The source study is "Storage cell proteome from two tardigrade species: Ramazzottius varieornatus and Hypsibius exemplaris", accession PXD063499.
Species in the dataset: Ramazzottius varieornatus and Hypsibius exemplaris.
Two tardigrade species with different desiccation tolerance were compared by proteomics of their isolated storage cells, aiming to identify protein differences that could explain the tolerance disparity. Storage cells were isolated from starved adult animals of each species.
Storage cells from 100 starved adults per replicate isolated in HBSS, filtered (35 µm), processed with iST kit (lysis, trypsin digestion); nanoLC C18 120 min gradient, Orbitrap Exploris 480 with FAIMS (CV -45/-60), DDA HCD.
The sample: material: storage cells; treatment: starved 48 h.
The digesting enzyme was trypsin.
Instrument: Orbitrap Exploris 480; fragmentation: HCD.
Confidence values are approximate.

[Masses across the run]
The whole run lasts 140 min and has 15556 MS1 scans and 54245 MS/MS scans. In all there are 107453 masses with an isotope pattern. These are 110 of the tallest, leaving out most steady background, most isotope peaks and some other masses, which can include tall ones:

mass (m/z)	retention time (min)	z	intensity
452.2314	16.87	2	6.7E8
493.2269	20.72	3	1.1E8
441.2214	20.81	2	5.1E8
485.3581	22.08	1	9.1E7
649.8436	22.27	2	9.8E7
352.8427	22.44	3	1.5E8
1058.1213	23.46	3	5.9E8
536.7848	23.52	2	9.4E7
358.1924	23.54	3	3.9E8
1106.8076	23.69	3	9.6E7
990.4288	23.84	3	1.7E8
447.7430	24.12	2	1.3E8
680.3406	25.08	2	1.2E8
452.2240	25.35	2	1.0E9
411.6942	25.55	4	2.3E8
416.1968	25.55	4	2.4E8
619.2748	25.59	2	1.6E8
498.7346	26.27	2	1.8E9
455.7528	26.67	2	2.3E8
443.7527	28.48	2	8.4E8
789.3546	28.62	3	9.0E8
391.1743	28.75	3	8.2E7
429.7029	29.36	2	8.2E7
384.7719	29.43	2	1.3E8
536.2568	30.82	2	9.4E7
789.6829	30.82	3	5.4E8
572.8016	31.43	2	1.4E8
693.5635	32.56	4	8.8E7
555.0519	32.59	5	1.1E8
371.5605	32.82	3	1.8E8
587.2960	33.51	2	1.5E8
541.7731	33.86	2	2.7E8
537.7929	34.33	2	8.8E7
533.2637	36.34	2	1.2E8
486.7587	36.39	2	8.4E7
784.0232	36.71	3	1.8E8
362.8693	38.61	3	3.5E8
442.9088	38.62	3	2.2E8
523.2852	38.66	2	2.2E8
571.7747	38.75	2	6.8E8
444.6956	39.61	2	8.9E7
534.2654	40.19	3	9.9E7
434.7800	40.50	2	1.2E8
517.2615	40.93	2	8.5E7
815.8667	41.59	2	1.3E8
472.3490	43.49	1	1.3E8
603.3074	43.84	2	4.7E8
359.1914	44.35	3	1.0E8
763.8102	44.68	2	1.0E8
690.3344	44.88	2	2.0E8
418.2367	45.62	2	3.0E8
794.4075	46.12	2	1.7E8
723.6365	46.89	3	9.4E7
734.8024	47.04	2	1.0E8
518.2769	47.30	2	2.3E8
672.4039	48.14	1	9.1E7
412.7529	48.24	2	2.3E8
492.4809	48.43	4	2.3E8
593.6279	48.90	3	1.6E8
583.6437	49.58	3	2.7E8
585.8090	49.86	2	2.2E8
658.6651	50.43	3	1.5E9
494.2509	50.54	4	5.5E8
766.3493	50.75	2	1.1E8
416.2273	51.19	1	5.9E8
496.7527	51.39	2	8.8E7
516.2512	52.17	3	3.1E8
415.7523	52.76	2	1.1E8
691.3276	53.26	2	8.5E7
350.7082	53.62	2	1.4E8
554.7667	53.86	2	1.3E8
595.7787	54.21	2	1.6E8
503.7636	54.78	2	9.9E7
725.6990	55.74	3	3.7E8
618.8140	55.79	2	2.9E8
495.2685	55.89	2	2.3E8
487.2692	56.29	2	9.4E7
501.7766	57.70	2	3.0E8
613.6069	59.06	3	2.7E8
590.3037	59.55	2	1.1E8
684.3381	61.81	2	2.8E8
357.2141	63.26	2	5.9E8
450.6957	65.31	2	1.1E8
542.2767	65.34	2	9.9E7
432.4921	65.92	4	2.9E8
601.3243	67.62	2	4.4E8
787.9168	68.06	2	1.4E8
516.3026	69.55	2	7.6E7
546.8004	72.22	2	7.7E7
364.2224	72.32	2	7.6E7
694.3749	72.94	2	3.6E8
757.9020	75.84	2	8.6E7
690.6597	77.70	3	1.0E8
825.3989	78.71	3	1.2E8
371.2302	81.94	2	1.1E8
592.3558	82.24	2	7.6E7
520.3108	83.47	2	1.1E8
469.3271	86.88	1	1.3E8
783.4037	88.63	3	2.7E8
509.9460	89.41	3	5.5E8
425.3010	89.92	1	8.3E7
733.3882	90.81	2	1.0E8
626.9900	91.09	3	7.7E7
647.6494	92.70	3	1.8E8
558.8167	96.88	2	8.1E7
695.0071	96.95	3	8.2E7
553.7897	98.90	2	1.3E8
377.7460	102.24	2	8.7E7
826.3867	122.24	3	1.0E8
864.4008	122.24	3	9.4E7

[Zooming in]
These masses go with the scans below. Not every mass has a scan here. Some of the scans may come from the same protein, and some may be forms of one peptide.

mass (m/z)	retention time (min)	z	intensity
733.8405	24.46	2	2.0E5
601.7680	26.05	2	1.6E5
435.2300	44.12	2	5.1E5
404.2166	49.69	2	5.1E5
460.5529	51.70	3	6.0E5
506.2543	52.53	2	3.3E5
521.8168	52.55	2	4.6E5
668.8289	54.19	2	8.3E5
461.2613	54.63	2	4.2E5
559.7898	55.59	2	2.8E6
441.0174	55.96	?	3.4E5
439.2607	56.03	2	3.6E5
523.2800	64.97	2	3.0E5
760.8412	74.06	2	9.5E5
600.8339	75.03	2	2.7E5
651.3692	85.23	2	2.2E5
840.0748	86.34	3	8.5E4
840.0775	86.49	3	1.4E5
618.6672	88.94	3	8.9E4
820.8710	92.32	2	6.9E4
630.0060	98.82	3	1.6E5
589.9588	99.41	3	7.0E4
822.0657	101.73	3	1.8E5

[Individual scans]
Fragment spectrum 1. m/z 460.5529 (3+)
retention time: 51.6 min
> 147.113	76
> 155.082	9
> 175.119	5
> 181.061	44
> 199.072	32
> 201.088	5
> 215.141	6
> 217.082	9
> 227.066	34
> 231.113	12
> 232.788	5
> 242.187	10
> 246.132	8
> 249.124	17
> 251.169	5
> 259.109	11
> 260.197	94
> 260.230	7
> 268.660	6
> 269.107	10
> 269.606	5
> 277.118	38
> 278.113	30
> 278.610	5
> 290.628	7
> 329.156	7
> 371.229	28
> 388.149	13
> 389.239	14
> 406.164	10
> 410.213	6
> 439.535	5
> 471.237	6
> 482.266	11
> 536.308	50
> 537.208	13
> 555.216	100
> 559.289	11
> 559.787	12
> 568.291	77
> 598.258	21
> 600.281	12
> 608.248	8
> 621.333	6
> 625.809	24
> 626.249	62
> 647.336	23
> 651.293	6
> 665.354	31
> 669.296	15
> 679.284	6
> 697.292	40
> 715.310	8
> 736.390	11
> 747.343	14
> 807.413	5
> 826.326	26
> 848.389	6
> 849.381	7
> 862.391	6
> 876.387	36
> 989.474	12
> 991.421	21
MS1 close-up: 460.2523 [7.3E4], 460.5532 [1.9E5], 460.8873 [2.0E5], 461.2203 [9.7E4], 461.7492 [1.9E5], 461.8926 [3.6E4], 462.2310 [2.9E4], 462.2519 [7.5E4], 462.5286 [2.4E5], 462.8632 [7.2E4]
Potential peptides:
1) EDGDRAAEFELK: 99%
Source protein: DNA sliding clamp PCNA (RvY_05631-1, A0A1D1UVP9)
Assigned peaks:
- y1, 147.113
- internal AE, 201.088
- a2, 217.082
- b2-H2O, 227.066
- y2-H2O, 242.187
- internal EF-CO, 249.124
- internal EF-H2O, 259.109
- y2, 260.197
- y4(2+), 268.660
- internal EF, 277.118
- b5-H2O(2+), 278.113
- internal GDR, 329.156
- y3-H2O, 371.229
- internal EFE-H2O, 388.149
- y3, 389.239
- internal EFE, 406.164
- y8(2+), 482.266
- y4, 536.308
- b5-H2O, 555.216
- y10-H2O(2+), 559.289
- y10-NH3(2+), 559.787
- y10(2+), 568.291
- y11(2+), 625.809
- b6-H2O, 626.249
- y5-H2O, 647.336
- y5, 665.354
- b7-H2O, 697.292
- b7, 715.310
- y6, 736.390
- y7, 807.413
- b8-H2O, 826.326
- b9, 991.421

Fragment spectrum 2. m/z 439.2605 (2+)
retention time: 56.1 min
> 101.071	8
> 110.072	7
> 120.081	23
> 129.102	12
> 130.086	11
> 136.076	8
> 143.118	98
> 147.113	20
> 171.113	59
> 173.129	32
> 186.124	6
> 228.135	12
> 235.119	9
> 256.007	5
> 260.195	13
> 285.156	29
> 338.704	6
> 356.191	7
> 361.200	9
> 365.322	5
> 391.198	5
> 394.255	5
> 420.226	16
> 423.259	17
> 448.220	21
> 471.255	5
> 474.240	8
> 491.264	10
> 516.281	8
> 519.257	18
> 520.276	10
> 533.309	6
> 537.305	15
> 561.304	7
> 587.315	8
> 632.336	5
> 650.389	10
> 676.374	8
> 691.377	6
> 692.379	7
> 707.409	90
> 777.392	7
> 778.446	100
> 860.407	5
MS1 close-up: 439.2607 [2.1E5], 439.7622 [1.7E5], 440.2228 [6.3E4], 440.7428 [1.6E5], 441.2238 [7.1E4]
Potential peptides:
1) VAGLNYIK: 99%
Source protein: ATP synthase subunit epsilon, mitochondrial (RvY_15452-1, A0A1D1VUY9)
Assigned peaks:
- y1-H2O, 129.102
- y1-NH3, 130.086
- imm(Y), 136.076
- a2, 143.118
- y1, 147.113
- b2, 171.113
- b3, 228.135
- y2, 260.195
- internal GLN, 285.156
- internal AGLN, 356.191
- internal LNY, 391.198
- y3, 423.259
- internal GLNY, 448.220
- y4-NH3, 520.276
- y4, 537.305
- y5, 650.389
- y6, 707.409
- y7, 778.446

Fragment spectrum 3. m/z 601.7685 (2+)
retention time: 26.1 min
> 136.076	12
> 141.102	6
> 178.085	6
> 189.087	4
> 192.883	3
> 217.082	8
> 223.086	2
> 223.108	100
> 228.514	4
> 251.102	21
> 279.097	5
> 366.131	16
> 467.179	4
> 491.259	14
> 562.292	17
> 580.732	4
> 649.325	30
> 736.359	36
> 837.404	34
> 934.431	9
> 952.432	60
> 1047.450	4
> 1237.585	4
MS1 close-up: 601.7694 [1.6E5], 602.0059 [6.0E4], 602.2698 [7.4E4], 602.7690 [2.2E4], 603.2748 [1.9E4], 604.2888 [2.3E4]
Potential peptides:
1) SYDTSSASSAAR: 99%
Source protein: NADH dehydrogenase [ubiquinone] 1 subunit C2 (RvY_01969-1, A0A1D1UTB4)
Assigned peaks:
- imm(Y), 136.076
- internal TS, 189.087
- internal DT, 217.082
- a2, 223.108
- b2, 251.102
- internal YD, 279.097
- b3, 366.131
- b4, 467.179
- y5, 491.259
- y6, 562.292
- y7, 649.325
- y8, 736.359
- y9, 837.404
- y10-H2O, 934.431
- y10, 952.432

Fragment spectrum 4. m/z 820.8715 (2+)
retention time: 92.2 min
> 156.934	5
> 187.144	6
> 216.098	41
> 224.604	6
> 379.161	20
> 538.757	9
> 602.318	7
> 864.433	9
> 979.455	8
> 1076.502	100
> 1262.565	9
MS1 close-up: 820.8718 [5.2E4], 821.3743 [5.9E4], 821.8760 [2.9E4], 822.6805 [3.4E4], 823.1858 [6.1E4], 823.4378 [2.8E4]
Potential peptides:
1) TNYWPDFDEQVAR: 99%
Source protein: NADH dehydrogenase [ubiquinone] 1 subunit C2 (RvY_01969-1, A0A1D1UTB4)
Assigned peaks:
- b2, 216.098
- b3, 379.161
- y9(2+), 538.757
- y5, 602.318
- y7, 864.433
- y8, 979.455
- y9, 1076.502
- y10, 1262.565

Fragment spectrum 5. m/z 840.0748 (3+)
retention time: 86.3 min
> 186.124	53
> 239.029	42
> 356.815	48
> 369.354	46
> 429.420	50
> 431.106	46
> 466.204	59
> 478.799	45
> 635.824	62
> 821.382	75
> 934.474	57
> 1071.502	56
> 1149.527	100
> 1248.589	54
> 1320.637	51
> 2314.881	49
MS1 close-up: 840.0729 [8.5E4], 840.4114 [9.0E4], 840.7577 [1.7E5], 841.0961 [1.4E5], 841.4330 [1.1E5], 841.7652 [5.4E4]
Potential peptides:
1) NVDHVANAIHQAVTTIQDDDVDK: 60%
2) something else: 40%
Source protein: Aspartate aminotransferase (RvY_15021-1, A0A1D1VTB8), if the peptide is right
Assigned peaks:
- a2, 186.124
- b4, 466.204
- b12(2+), 635.824
- b8, 821.382
- b9, 934.474
- y10, 1149.527
- y11, 1248.589

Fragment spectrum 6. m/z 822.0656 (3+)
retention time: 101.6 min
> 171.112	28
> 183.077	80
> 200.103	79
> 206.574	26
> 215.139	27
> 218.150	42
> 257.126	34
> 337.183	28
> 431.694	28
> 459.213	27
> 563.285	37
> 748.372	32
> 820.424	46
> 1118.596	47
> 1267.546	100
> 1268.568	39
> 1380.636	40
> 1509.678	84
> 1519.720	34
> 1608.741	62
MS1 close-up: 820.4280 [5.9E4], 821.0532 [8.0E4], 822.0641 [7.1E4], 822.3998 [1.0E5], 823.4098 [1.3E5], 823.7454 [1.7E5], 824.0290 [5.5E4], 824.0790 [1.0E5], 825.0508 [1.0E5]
Potential peptides: no peptide assigned

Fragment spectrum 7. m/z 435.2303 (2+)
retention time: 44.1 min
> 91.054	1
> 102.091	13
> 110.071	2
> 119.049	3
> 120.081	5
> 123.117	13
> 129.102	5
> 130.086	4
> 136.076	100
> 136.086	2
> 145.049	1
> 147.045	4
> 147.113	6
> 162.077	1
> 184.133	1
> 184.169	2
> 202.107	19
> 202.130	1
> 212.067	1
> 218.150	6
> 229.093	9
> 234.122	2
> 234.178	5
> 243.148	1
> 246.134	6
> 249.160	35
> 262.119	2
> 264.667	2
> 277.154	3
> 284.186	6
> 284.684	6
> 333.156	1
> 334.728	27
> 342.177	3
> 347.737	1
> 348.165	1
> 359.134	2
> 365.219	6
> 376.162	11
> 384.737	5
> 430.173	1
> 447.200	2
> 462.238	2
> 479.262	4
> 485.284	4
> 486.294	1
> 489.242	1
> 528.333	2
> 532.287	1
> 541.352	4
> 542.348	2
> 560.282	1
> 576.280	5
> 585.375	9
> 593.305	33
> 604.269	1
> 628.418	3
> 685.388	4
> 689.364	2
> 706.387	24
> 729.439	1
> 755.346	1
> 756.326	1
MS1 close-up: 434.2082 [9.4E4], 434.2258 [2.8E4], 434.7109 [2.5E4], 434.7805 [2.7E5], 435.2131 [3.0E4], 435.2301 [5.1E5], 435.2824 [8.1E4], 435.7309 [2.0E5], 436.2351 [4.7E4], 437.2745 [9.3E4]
Potential peptides:
1) YLNNFAK: 99%
Source protein: DNA sliding clamp PCNA (RvY_05631-1, A0A1D1UVP9)
Assigned peaks:
- imm(F), 120.081
- y1-H2O, 129.102
- y1-NH3, 130.086
- imm(Y), 136.076
- y1, 147.113
- y2, 218.150
- internal NN, 229.093
- internal NF-CO, 234.122
- a2, 249.160
- internal NF, 262.119
- b2, 277.154
- internal NFA, 333.156
- internal LNN, 342.177
- y3, 365.219
- internal NNF, 376.162
- internal NNFA, 447.200
- y4-NH3, 462.238
- y4, 479.262
- internal LNNF, 489.242
- y5-NH3, 576.280
- y5, 593.305
- y6-NH3, 689.364
- y6, 706.387

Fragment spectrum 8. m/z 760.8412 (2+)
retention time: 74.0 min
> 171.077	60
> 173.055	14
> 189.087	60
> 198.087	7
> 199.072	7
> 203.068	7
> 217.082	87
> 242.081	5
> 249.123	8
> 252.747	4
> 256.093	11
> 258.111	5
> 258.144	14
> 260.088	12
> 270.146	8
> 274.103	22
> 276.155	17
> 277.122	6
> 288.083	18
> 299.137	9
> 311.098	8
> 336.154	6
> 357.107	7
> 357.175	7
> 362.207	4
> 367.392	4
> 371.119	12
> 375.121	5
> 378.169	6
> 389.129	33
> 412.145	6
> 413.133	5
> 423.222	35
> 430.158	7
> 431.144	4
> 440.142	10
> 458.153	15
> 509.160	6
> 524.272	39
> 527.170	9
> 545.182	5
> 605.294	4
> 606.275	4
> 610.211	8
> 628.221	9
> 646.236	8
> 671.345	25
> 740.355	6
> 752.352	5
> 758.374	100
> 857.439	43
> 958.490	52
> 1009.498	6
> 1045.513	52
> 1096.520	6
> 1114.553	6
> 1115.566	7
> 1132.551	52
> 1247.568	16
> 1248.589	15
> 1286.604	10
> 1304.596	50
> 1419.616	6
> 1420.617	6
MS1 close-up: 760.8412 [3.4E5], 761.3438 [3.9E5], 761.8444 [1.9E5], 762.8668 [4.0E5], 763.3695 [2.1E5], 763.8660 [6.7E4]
Potential peptides:
1) TDGDSSTVSFTFEK: 99%
Source protein: DNA sliding clamp PCNA (RvY_05631-1, A0A1D1UVP9)
Assigned peaks:
- internal DG, 173.055
- a2, 189.087
- b2-H2O, 199.072
- b2, 217.082
- internal FT, 249.123
- b3-H2O, 256.093
- y2-H2O, 258.144
- internal GDS, 260.088
- b3, 274.103
- y2, 276.155
- internal DGD, 288.083
- internal SFT, 336.154
- b4-H2O, 371.119
- b4, 389.129
- y3, 423.222
- b5-H2O, 458.153
- y4, 524.272
- b6-H2O, 545.182
- b7-H2O, 646.236
- y5, 671.345
- y6-H2O, 740.355
- y6, 758.374
- y7, 857.439
- y8, 958.490
- y9, 1045.513
- y10-H2O, 1114.553
- y10-H2O+i, 1115.566
- y10, 1132.551
- y11, 1247.568
- y12-H2O, 1286.604
- y12, 1304.596
- y13, 1419.616
- y13+i, 1420.617

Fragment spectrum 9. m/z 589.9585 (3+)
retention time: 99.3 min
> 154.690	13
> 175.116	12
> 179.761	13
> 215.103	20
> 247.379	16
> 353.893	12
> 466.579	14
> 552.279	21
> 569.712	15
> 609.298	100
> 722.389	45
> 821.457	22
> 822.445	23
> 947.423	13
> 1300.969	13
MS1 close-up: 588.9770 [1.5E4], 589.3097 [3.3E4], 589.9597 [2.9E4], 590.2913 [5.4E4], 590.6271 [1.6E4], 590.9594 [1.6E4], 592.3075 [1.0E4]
Potential peptides:
1) VDSQVDVGM[Oxidation]VLGYVDR: 90%
Source protein: Uncharacterized protein (RvY_00531, A0A1D1UJD6)
Assigned peaks:
- y1, 175.116
- b2, 215.103
- y4, 552.279
- y5, 609.298
- y6, 722.389
- y7, 821.457
- b9, 947.423

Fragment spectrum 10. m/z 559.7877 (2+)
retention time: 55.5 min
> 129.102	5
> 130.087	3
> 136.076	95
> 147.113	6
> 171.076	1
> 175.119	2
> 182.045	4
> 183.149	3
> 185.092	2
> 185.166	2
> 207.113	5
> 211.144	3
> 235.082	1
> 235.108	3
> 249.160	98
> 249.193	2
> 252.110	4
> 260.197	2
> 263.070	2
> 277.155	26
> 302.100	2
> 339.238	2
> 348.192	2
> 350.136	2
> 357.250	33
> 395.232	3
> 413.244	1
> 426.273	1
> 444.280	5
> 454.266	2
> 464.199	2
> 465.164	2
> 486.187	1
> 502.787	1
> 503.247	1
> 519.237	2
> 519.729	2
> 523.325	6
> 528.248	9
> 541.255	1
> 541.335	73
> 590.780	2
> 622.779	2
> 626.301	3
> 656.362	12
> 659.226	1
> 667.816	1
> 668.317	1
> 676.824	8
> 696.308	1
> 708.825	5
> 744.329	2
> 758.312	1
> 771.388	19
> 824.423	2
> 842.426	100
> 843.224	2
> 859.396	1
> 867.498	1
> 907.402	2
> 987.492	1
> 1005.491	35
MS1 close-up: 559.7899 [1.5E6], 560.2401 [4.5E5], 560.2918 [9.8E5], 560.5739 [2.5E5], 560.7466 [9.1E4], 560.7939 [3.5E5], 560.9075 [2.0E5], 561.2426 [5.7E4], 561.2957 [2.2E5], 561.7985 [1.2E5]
Potential peptides:
1) LYADDPSPLK: 99%
Source protein: Aspartate aminotransferase (RvY_15021-1, A0A1D1VTB8)
Assigned peaks:
- y1-H2O, 129.102
- y1-NH3, 130.087
- imm(Y), 136.076
- y1, 147.113
- internal PL-CO, 183.149
- internal PS, 185.092
- internal YA-CO, 207.113
- internal PL, 211.144
- internal YA, 235.108
- a2, 249.160
- y2, 260.197
- b2, 277.155
- internal ADD, 302.100
- y3-H2O, 339.238
- b3, 348.192
- internal YAD, 350.136
- y3, 357.250
- internal PSPL, 395.232
- y4-H2O, 426.273
- y4, 444.280
- internal YADD, 465.164
- y9(2+), 503.247
- y5-H2O, 523.325
- y5, 541.335
- y6, 656.362
- y7, 771.388
- y8-H2O, 824.423
- y8, 842.426
- y9, 1005.491

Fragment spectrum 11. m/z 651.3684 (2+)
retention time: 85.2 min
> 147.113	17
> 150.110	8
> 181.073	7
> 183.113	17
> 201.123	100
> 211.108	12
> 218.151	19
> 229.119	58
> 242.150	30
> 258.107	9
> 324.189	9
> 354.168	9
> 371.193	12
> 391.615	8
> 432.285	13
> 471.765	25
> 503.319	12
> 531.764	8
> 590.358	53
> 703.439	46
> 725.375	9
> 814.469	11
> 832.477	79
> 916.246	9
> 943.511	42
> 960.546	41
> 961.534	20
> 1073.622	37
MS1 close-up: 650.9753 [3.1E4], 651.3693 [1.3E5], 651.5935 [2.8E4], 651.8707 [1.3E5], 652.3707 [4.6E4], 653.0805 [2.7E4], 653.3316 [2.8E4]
Potential peptides:
1) EVLQELSATIAK: 99%
Source protein: Pyrroline-5-carboxylate reductase (RvY_15522, A0A1D1VV69)
Assigned peaks:
- y1, 147.113
- a2, 201.123
- b2-H2O, 211.108
- y2, 218.151
- b2, 229.119
- internal LQ, 242.150
- b3-H2O, 324.189
- internal LQE, 371.193
- y4, 432.285
- y9-H2O(2+), 471.765
- y5, 503.319
- y6, 590.358
- y7, 703.439
- y8-H2O, 814.469
- y8, 832.477
- y9-NH3, 943.511
- y9, 960.546
- y10, 1073.622

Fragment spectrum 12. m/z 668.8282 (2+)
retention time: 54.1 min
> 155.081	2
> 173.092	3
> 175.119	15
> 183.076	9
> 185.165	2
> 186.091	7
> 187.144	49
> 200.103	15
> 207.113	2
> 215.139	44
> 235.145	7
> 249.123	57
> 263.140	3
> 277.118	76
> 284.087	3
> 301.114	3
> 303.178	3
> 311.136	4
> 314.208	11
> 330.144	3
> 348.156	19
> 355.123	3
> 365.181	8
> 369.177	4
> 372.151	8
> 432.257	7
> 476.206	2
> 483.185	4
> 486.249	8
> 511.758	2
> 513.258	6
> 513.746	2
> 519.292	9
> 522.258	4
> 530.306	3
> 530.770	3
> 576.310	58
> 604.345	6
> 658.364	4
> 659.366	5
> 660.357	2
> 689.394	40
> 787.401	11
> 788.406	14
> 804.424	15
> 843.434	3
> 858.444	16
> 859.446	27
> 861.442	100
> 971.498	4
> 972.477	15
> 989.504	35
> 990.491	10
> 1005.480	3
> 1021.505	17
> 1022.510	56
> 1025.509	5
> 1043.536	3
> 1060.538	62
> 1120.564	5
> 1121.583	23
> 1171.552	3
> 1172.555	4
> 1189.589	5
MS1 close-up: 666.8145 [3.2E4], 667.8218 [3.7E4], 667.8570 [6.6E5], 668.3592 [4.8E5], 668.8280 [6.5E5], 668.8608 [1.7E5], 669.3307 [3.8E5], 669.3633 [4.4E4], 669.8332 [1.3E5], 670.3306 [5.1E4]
Potential peptides:
1) FEAQGDIGSGSIR: 99%
Source protein: DNA sliding clamp PCNA (RvY_05631-1, A0A1D1UVP9)
Assigned peaks:
- y1, 175.119
- internal AQ, 200.103
- a2, 249.123
- b2, 277.118
- internal QGD, 301.114
- b3-H2O, 330.144
- b3, 348.156
- internal AQGD, 372.151
- y4, 432.257
- y10-H2O(2+), 486.249
- y5, 519.292
- y11-NH3(2+), 522.258
- y11(2+), 530.770
- y6, 576.310
- y7, 689.394
- y8-NH3, 787.401
- y8, 804.424
- y9-H2O, 843.434
- y9, 861.442
- y10-H2O, 971.498
- y10-NH3, 972.477
- y10, 989.504
- y11, 1060.538
- y12-NH3, 1172.555
- y12, 1189.589
Likely also present: TLVYAEQNIQR, 2+, precursor 667.86. Ions: b2 215.139, y2 303.178, b3 314.208, y4 530.306, y5 658.364, y7 858.444, y8 1021.505

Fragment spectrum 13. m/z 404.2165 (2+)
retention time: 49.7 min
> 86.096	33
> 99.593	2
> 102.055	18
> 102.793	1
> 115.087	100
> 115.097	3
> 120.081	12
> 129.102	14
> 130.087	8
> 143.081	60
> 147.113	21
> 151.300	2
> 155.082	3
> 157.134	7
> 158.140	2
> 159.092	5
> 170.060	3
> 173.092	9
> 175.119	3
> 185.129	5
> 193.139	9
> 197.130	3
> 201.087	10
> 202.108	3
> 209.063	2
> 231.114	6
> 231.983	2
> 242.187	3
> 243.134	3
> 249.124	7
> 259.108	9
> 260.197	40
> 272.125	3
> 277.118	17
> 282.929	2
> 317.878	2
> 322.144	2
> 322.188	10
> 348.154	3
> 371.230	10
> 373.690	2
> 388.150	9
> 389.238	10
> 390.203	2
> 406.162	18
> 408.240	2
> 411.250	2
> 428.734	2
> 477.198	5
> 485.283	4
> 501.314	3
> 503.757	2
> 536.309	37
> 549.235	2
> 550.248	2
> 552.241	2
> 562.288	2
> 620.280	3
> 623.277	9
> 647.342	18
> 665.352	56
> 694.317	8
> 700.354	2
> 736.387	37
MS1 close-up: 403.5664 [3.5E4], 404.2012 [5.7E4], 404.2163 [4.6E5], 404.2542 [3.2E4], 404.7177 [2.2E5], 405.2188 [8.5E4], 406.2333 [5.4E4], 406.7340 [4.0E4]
Compared with scan 1, the neutral mass is about 572.22 Da lighter. The peaks in common include that scan's y1, y2, y3, y4, y5 and y6.
Potential peptides:
1) AAEFELK: 99%
Source protein: DNA sliding clamp PCNA (RvY_05631-1, A0A1D1UVP9)
Assigned peaks:
- imm(L/I), 86.096
- imm(E), 102.055
- a2, 115.087
- imm(F), 120.081
- y1-H2O, 129.102
- y1-NH3, 130.087
- b2, 143.081
- y1, 147.113
- internal AE-CO, 173.092
- internal AE, 201.087
- y2-H2O, 242.187
- internal EL, 243.134
- internal EF-CO, 249.124
- internal EF-H2O, 259.108
- y2, 260.197
- b3, 272.125
- internal EF, 277.118
- internal AEF, 348.154
- y3-H2O, 371.230
- internal EFE-H2O, 388.150
- y3, 389.238
- internal FEL, 390.203
- internal EFE, 406.162
- internal AEFE, 477.198
- y4, 536.309
- y5-H2O, 647.342
- y5, 665.352
- y6, 736.387

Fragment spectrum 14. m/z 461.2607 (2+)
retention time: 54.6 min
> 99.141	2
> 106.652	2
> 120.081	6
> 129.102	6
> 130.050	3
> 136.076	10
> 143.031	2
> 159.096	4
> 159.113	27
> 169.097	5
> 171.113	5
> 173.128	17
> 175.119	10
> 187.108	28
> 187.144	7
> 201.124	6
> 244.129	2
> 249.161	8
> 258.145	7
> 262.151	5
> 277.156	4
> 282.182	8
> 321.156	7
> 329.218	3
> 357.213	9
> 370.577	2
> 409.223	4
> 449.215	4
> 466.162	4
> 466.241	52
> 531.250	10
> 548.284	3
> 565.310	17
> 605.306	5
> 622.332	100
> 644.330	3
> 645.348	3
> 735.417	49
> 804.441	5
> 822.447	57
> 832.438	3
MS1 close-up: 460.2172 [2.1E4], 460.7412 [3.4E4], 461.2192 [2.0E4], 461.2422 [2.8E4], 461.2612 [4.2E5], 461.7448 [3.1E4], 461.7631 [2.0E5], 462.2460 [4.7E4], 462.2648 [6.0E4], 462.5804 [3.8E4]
Potential peptides:
1) VSLGVGAYR: 99%
Source protein: Aspartate aminotransferase (RvY_15021-1, A0A1D1VTB8)
Assigned peaks:
- imm(Y), 136.076
- a2, 159.113
- b2-H2O, 169.097
- internal LG, 171.113
- internal SL-CO, 173.128
- y1, 175.119
- b2, 187.108
- internal SL, 201.124
- internal SLG, 258.145
- b3-H2O, 282.182
- y2-NH3, 321.156
- a4, 329.218
- b4, 357.213
- y3, 409.223
- y4-NH3, 449.215
- y4, 466.241
- y5-NH3, 548.284
- y5, 565.310
- y6-NH3, 605.306
- y6, 622.332
- y7, 735.417
- y8-H2O, 804.441
- y8, 822.447

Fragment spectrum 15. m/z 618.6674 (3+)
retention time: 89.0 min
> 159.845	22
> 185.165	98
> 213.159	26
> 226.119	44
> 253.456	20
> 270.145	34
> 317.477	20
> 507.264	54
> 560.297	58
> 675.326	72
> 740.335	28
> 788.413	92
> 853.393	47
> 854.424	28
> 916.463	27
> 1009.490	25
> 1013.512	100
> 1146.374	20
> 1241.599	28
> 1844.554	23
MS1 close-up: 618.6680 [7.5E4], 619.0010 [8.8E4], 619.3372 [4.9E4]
Potential peptides:
1) IVSTVLNNPQLDAQWR: 90%
Source protein: Aspartate aminotransferase (RvY_15021-1, A0A1D1VTB8)
Assigned peaks:
- a2, 185.165
- b2, 213.159
- internal PQ, 226.119
- y8(2+), 507.264
- y4, 560.297
- y5, 675.326
- y6, 788.413
- y7, 916.463
- y8, 1013.512
- y10, 1241.599

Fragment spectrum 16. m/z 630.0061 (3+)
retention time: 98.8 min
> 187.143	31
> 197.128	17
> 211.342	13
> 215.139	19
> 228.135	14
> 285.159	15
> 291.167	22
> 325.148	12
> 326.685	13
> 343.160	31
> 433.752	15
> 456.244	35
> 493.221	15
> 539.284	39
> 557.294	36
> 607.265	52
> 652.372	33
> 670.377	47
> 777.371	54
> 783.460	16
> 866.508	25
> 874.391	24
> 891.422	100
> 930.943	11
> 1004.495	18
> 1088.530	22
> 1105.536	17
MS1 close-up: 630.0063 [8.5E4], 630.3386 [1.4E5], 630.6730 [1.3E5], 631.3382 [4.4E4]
Potential peptides:
1) PSSAITLLTLNGINSDSGK: 99%
Source protein: Xaa-Pro dipeptidase (RvY_07679-1, A0A1D1V943)
Assigned peaks:
- internal IT-CO, 187.143
- internal IT-H2O, 197.128
- internal IT, 215.139
- internal LN, 228.135
- y3, 291.167
- b4-H2O, 325.148
- b4, 343.160
- b5, 456.244
- y5, 493.221
- b6-H2O, 539.284
- b6, 557.294
- y6, 607.265
- b7-H2O, 652.372
- b7, 670.377
- y8, 777.371
- b8, 783.460
- b9-H2O, 866.508
- y9-NH3, 874.391
- y9, 891.422
- y10, 1004.495
- y11-NH3, 1088.530
- y11, 1105.536

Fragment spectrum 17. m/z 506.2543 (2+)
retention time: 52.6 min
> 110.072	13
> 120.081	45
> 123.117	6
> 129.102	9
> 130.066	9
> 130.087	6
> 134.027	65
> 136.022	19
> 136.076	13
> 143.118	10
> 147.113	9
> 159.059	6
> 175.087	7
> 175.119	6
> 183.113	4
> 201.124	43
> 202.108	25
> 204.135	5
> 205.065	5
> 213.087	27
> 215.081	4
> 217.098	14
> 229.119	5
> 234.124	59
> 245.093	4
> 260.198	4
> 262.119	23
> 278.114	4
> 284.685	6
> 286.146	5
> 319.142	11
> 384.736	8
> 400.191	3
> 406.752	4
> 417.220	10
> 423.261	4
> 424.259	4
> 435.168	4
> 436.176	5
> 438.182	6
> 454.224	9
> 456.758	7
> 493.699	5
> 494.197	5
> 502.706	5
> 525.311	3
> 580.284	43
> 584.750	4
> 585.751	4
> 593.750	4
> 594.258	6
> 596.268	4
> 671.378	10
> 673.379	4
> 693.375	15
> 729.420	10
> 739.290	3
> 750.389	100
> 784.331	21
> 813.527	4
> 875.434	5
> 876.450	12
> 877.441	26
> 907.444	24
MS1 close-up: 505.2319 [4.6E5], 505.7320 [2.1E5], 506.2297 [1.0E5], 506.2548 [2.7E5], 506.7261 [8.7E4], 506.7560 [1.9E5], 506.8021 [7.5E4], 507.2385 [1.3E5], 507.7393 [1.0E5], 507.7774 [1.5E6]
Potential peptides:
1) NFGIYNQR: 60%
2) NFGLYNQR: 10%
3) something else: 30%
The I/L forms fit the peaks equally well.
Source protein: Aspartate aminotransferase (RvY_15021-1, A0A1D1VTB8), if the peptide is right
Assigned peaks, taking the likeliest candidate:
- imm(F), 120.081
- imm(Y), 136.076
- y1, 175.119
- a2, 234.124
- b2-NH3, 245.093
- b2, 262.119
- b3, 319.142
- y3-NH3, 400.191
- y3, 417.220
- y4, 580.284
- y6, 750.389

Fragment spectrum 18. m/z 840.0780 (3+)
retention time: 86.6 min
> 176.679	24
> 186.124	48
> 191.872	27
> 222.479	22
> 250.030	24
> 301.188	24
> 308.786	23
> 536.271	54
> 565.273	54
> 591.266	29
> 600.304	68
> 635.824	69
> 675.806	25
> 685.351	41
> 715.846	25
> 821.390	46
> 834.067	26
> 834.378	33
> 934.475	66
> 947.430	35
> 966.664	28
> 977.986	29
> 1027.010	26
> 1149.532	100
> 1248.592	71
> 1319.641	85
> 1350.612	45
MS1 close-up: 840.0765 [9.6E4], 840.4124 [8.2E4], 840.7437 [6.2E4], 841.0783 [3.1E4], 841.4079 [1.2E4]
Potential peptides:
1) NVDHVANAIHQAVTTIQDDDVDK: 90%
Source protein: Aspartate aminotransferase (RvY_15021-1, A0A1D1VTB8)
Assigned peaks:
- a2, 186.124
- b10(2+), 536.271
- b5, 565.273
- y5, 591.266
- b11(2+), 600.304
- b12(2+), 635.824
- b13(2+), 685.351
- y13-NH3(2+), 715.846
- b8, 821.390
- parent-H2O(3+), 834.067
- b9, 934.475
- y8, 947.430
- y19(2+), 1027.010
- y10, 1149.532
- y11, 1248.592
- y12, 1319.641

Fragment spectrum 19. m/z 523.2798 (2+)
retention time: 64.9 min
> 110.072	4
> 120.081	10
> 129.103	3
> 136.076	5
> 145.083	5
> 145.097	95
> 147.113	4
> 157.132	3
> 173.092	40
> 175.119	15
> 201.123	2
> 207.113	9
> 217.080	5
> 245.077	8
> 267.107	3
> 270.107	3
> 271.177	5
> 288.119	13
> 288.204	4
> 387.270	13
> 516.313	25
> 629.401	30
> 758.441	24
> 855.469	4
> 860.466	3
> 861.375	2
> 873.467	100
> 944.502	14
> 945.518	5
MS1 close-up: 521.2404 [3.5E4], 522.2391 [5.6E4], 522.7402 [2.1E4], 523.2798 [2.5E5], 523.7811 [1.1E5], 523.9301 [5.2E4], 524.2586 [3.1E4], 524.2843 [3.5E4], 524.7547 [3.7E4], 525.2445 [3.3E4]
Potential peptides:
1) TADELEVLR: 99%
Source protein: Xaa-Pro dipeptidase (RvY_07679-1, A0A1D1V943)
Assigned peaks:
- a2, 145.097
- b2, 173.092
- y1, 175.119
- internal DE-CO, 217.080
- internal DE, 245.077
- b3-H2O, 270.107
- y2-NH3, 271.177
- b3, 288.119
- y2, 288.204
- y3, 387.270
- y4, 516.313
- y5, 629.401
- y6, 758.441
- y7, 873.467
- y8, 944.502

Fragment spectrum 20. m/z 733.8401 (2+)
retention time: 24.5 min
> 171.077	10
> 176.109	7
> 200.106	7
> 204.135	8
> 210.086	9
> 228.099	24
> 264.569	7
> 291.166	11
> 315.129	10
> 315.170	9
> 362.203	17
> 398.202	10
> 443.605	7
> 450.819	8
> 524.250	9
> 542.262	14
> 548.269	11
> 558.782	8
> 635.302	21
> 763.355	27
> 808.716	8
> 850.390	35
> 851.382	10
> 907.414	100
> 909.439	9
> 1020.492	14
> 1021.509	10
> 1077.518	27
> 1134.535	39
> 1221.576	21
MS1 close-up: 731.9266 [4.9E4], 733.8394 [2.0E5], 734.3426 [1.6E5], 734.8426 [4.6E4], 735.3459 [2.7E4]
Potential peptides:
1) GSTSGGLGSGASGEASGK: 99%
Source protein: NADH dehydrogenase [ubiquinone] 1 subunit C2 (RvY_01969-1, A0A1D1UTB4)
Assigned peaks:
- y2, 204.135
- b3-H2O, 228.099
- y3, 291.166
- b4-H2O, 315.129
- y4, 362.203
- b7-H2O, 542.262
- y6, 548.269
- y7, 635.302
- y9, 763.355
- y10, 850.390
- y11, 907.414
- y12, 1020.492
- y13, 1077.518
- y14, 1134.535
- y15, 1221.576

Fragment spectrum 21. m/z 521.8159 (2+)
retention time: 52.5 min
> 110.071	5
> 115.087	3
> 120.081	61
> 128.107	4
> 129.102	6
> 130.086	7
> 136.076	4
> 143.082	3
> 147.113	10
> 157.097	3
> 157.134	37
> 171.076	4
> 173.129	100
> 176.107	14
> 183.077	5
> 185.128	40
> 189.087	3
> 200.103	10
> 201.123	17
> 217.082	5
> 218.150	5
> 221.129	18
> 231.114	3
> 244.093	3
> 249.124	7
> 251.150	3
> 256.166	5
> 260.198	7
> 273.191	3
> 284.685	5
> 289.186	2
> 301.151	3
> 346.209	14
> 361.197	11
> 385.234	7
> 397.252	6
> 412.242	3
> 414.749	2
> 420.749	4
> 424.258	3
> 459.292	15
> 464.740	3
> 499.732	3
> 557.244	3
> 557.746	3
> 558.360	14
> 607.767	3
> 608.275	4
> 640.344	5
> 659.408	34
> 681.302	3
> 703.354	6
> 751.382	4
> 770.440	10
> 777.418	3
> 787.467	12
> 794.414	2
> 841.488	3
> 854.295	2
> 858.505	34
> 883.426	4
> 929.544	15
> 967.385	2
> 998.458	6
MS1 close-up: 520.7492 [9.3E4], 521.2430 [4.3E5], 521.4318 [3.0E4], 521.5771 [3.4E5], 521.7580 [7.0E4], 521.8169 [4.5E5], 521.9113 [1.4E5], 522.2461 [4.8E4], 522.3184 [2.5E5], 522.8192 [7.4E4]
Potential peptides:
1) LAAQTVLGAAK: 99%
Source protein: Pyrroline-5-carboxylate reductase (RvY_15522, A0A1D1VV69)
Assigned peaks:
- internal AA-CO, 115.087
- y1-H2O, 129.102
- y1-NH3, 130.086
- internal AA, 143.082
- y1, 147.113
- a2, 157.134
- b2, 185.128
- internal AQ, 200.103
- y2-NH3, 201.123
- y2, 218.150
- b3, 256.166
- y3, 289.186
- internal AQT, 301.151
- y4, 346.209
- y8-H2O(2+), 385.234
- y9-H2O(2+), 420.749
- y5, 459.292
- y6, 558.360
- y7, 659.408
- y8-NH3, 770.440
- y8, 787.467
- y9, 858.505
- y10, 929.544

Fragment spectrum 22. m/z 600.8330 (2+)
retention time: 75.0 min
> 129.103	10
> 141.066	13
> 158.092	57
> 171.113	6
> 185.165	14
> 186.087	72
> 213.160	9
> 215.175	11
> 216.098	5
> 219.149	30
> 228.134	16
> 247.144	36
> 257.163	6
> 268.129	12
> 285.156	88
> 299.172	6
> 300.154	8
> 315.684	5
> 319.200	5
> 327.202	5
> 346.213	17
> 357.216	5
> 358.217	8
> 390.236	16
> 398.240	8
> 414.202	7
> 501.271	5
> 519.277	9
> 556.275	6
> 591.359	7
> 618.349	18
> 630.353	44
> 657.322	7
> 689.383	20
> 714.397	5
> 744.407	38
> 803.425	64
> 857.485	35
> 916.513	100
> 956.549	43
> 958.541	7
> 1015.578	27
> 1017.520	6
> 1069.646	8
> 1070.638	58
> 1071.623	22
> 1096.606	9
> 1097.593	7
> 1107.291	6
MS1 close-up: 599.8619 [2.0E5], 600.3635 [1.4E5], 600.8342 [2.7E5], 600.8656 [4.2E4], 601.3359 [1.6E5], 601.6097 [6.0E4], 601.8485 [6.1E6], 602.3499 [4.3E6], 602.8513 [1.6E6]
Potential peptides:
1) NAVINAVEAATK: 99%
Source protein: Pyrroline-5-carboxylate reductase (RvY_15522, A0A1D1VV69)
Assigned peaks:
- y1-H2O, 129.103
- a2, 158.092
- internal AV, 171.113
- internal VI-CO, 185.165
- b2, 186.087
- internal VI, 213.160
- internal IN, 228.134
- a3, 257.163
- b3-NH3, 268.129
- b3, 285.156
- internal INA, 299.172
- internal AVE, 300.154
- y3, 319.200
- internal VIN, 327.202
- y4, 390.236
- b4, 398.240
- internal NAVE, 414.202
- y5-H2O, 501.271
- y5, 519.277
- y6, 618.349
- y7, 689.383
- y8, 803.425
- y9, 916.513
- y10, 1015.578

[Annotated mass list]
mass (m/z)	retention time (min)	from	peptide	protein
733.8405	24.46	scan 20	GSTSGGLGSGASGEASGK	NADH dehydrogenase [ubiquinone] 1 subunit C2 (A0A1D1UTB4)
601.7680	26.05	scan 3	SYDTSSASSAAR	NADH dehydrogenase [ubiquinone] 1 subunit C2 (A0A1D1UTB4)
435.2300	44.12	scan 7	YLNNFAK	DNA sliding clamp PCNA (A0A1D1UVP9)
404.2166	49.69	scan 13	AAEFELK	DNA sliding clamp PCNA (A0A1D1UVP9)
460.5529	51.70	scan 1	EDGDRAAEFELK	DNA sliding clamp PCNA (A0A1D1UVP9)
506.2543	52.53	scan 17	NFGIYNQR (uncertain)	Aspartate aminotransferase (A0A1D1VTB8), if the peptide is right
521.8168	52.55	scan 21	LAAQTVLGAAK	Pyrroline-5-carboxylate reductase (A0A1D1VV69)
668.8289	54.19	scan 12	FEAQGDIGSGSIR	DNA sliding clamp PCNA (A0A1D1UVP9)
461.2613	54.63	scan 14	VSLGVGAYR	Aspartate aminotransferase (A0A1D1VTB8)
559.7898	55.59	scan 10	LYADDPSPLK	Aspartate aminotransferase (A0A1D1VTB8)
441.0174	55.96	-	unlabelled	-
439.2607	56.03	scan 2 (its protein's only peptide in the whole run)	VAGLNYIK	ATP synthase subunit epsilon, mitochondrial (A0A1D1VUY9) (rests on one peptide)
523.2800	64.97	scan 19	TADELEVLR	Xaa-Pro dipeptidase (A0A1D1V943)
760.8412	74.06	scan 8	TDGDSSTVSFTFEK	DNA sliding clamp PCNA (A0A1D1UVP9)
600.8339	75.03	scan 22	NAVINAVEAATK	Pyrroline-5-carboxylate reductase (A0A1D1VV69)
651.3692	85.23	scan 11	EVLQELSATIAK	Pyrroline-5-carboxylate reductase (A0A1D1VV69)
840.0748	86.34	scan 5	NVDHVANAIHQAVTTIQDDDVDK (uncertain)	Aspartate aminotransferase (A0A1D1VTB8), if the peptide is right
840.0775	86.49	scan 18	NVDHVANAIHQAVTTIQDDDVDK	Aspartate aminotransferase (A0A1D1VTB8)
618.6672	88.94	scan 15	IVSTVLNNPQLDAQWR	Aspartate aminotransferase (A0A1D1VTB8)
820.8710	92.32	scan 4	TNYWPDFDEQVAR	NADH dehydrogenase [ubiquinone] 1 subunit C2 (A0A1D1UTB4)
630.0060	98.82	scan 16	PSSAITLLTLNGINSDSGK	Xaa-Pro dipeptidase (A0A1D1V943)
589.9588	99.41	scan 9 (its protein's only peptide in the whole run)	VDSQVDVGM[Oxidation]VLGYVDR	Uncharacterized protein (A0A1D1UJD6) (rests on one peptide)
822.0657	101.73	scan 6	unlabelled	-

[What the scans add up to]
- Scans 1, 7, 8, 12 and 13: 5 peptides of DNA sliding clamp PCNA (RvY_05631-1, A0A1D1UVP9). These scans cover residues 98-123, 175-187 and 217-223 of its 267 residues.
- Scans 3, 4 and 20: 3 peptides of NADH dehydrogenase [ubiquinone] 1 subunit C2 (RvY_01969-1, A0A1D1UTB4). These scans cover residues 13-25, 44-55 and 80-97 of its 412 residues.
- Scans 10, 14, 15 and 18: 4 peptides of Aspartate aminotransferase (RvY_15021-1, A0A1D1VTB8). These scans cover residues 21-39, 300-315 and 391-413 of its 415 residues. Scans 5 and 17 may belong here too.
- Scans 11, 21 and 22: 3 peptides of Pyrroline-5-carboxylate reductase (RvY_15522, A0A1D1VV69). These scans cover residues 125-136, 252-262 and 299-310 of its 319 residues.
- Scans 16 and 19: 2 peptides of Xaa-Pro dipeptidase (RvY_07679-1, A0A1D1V943). These scans cover residues 153-171 and 203-211 of its 499 residues.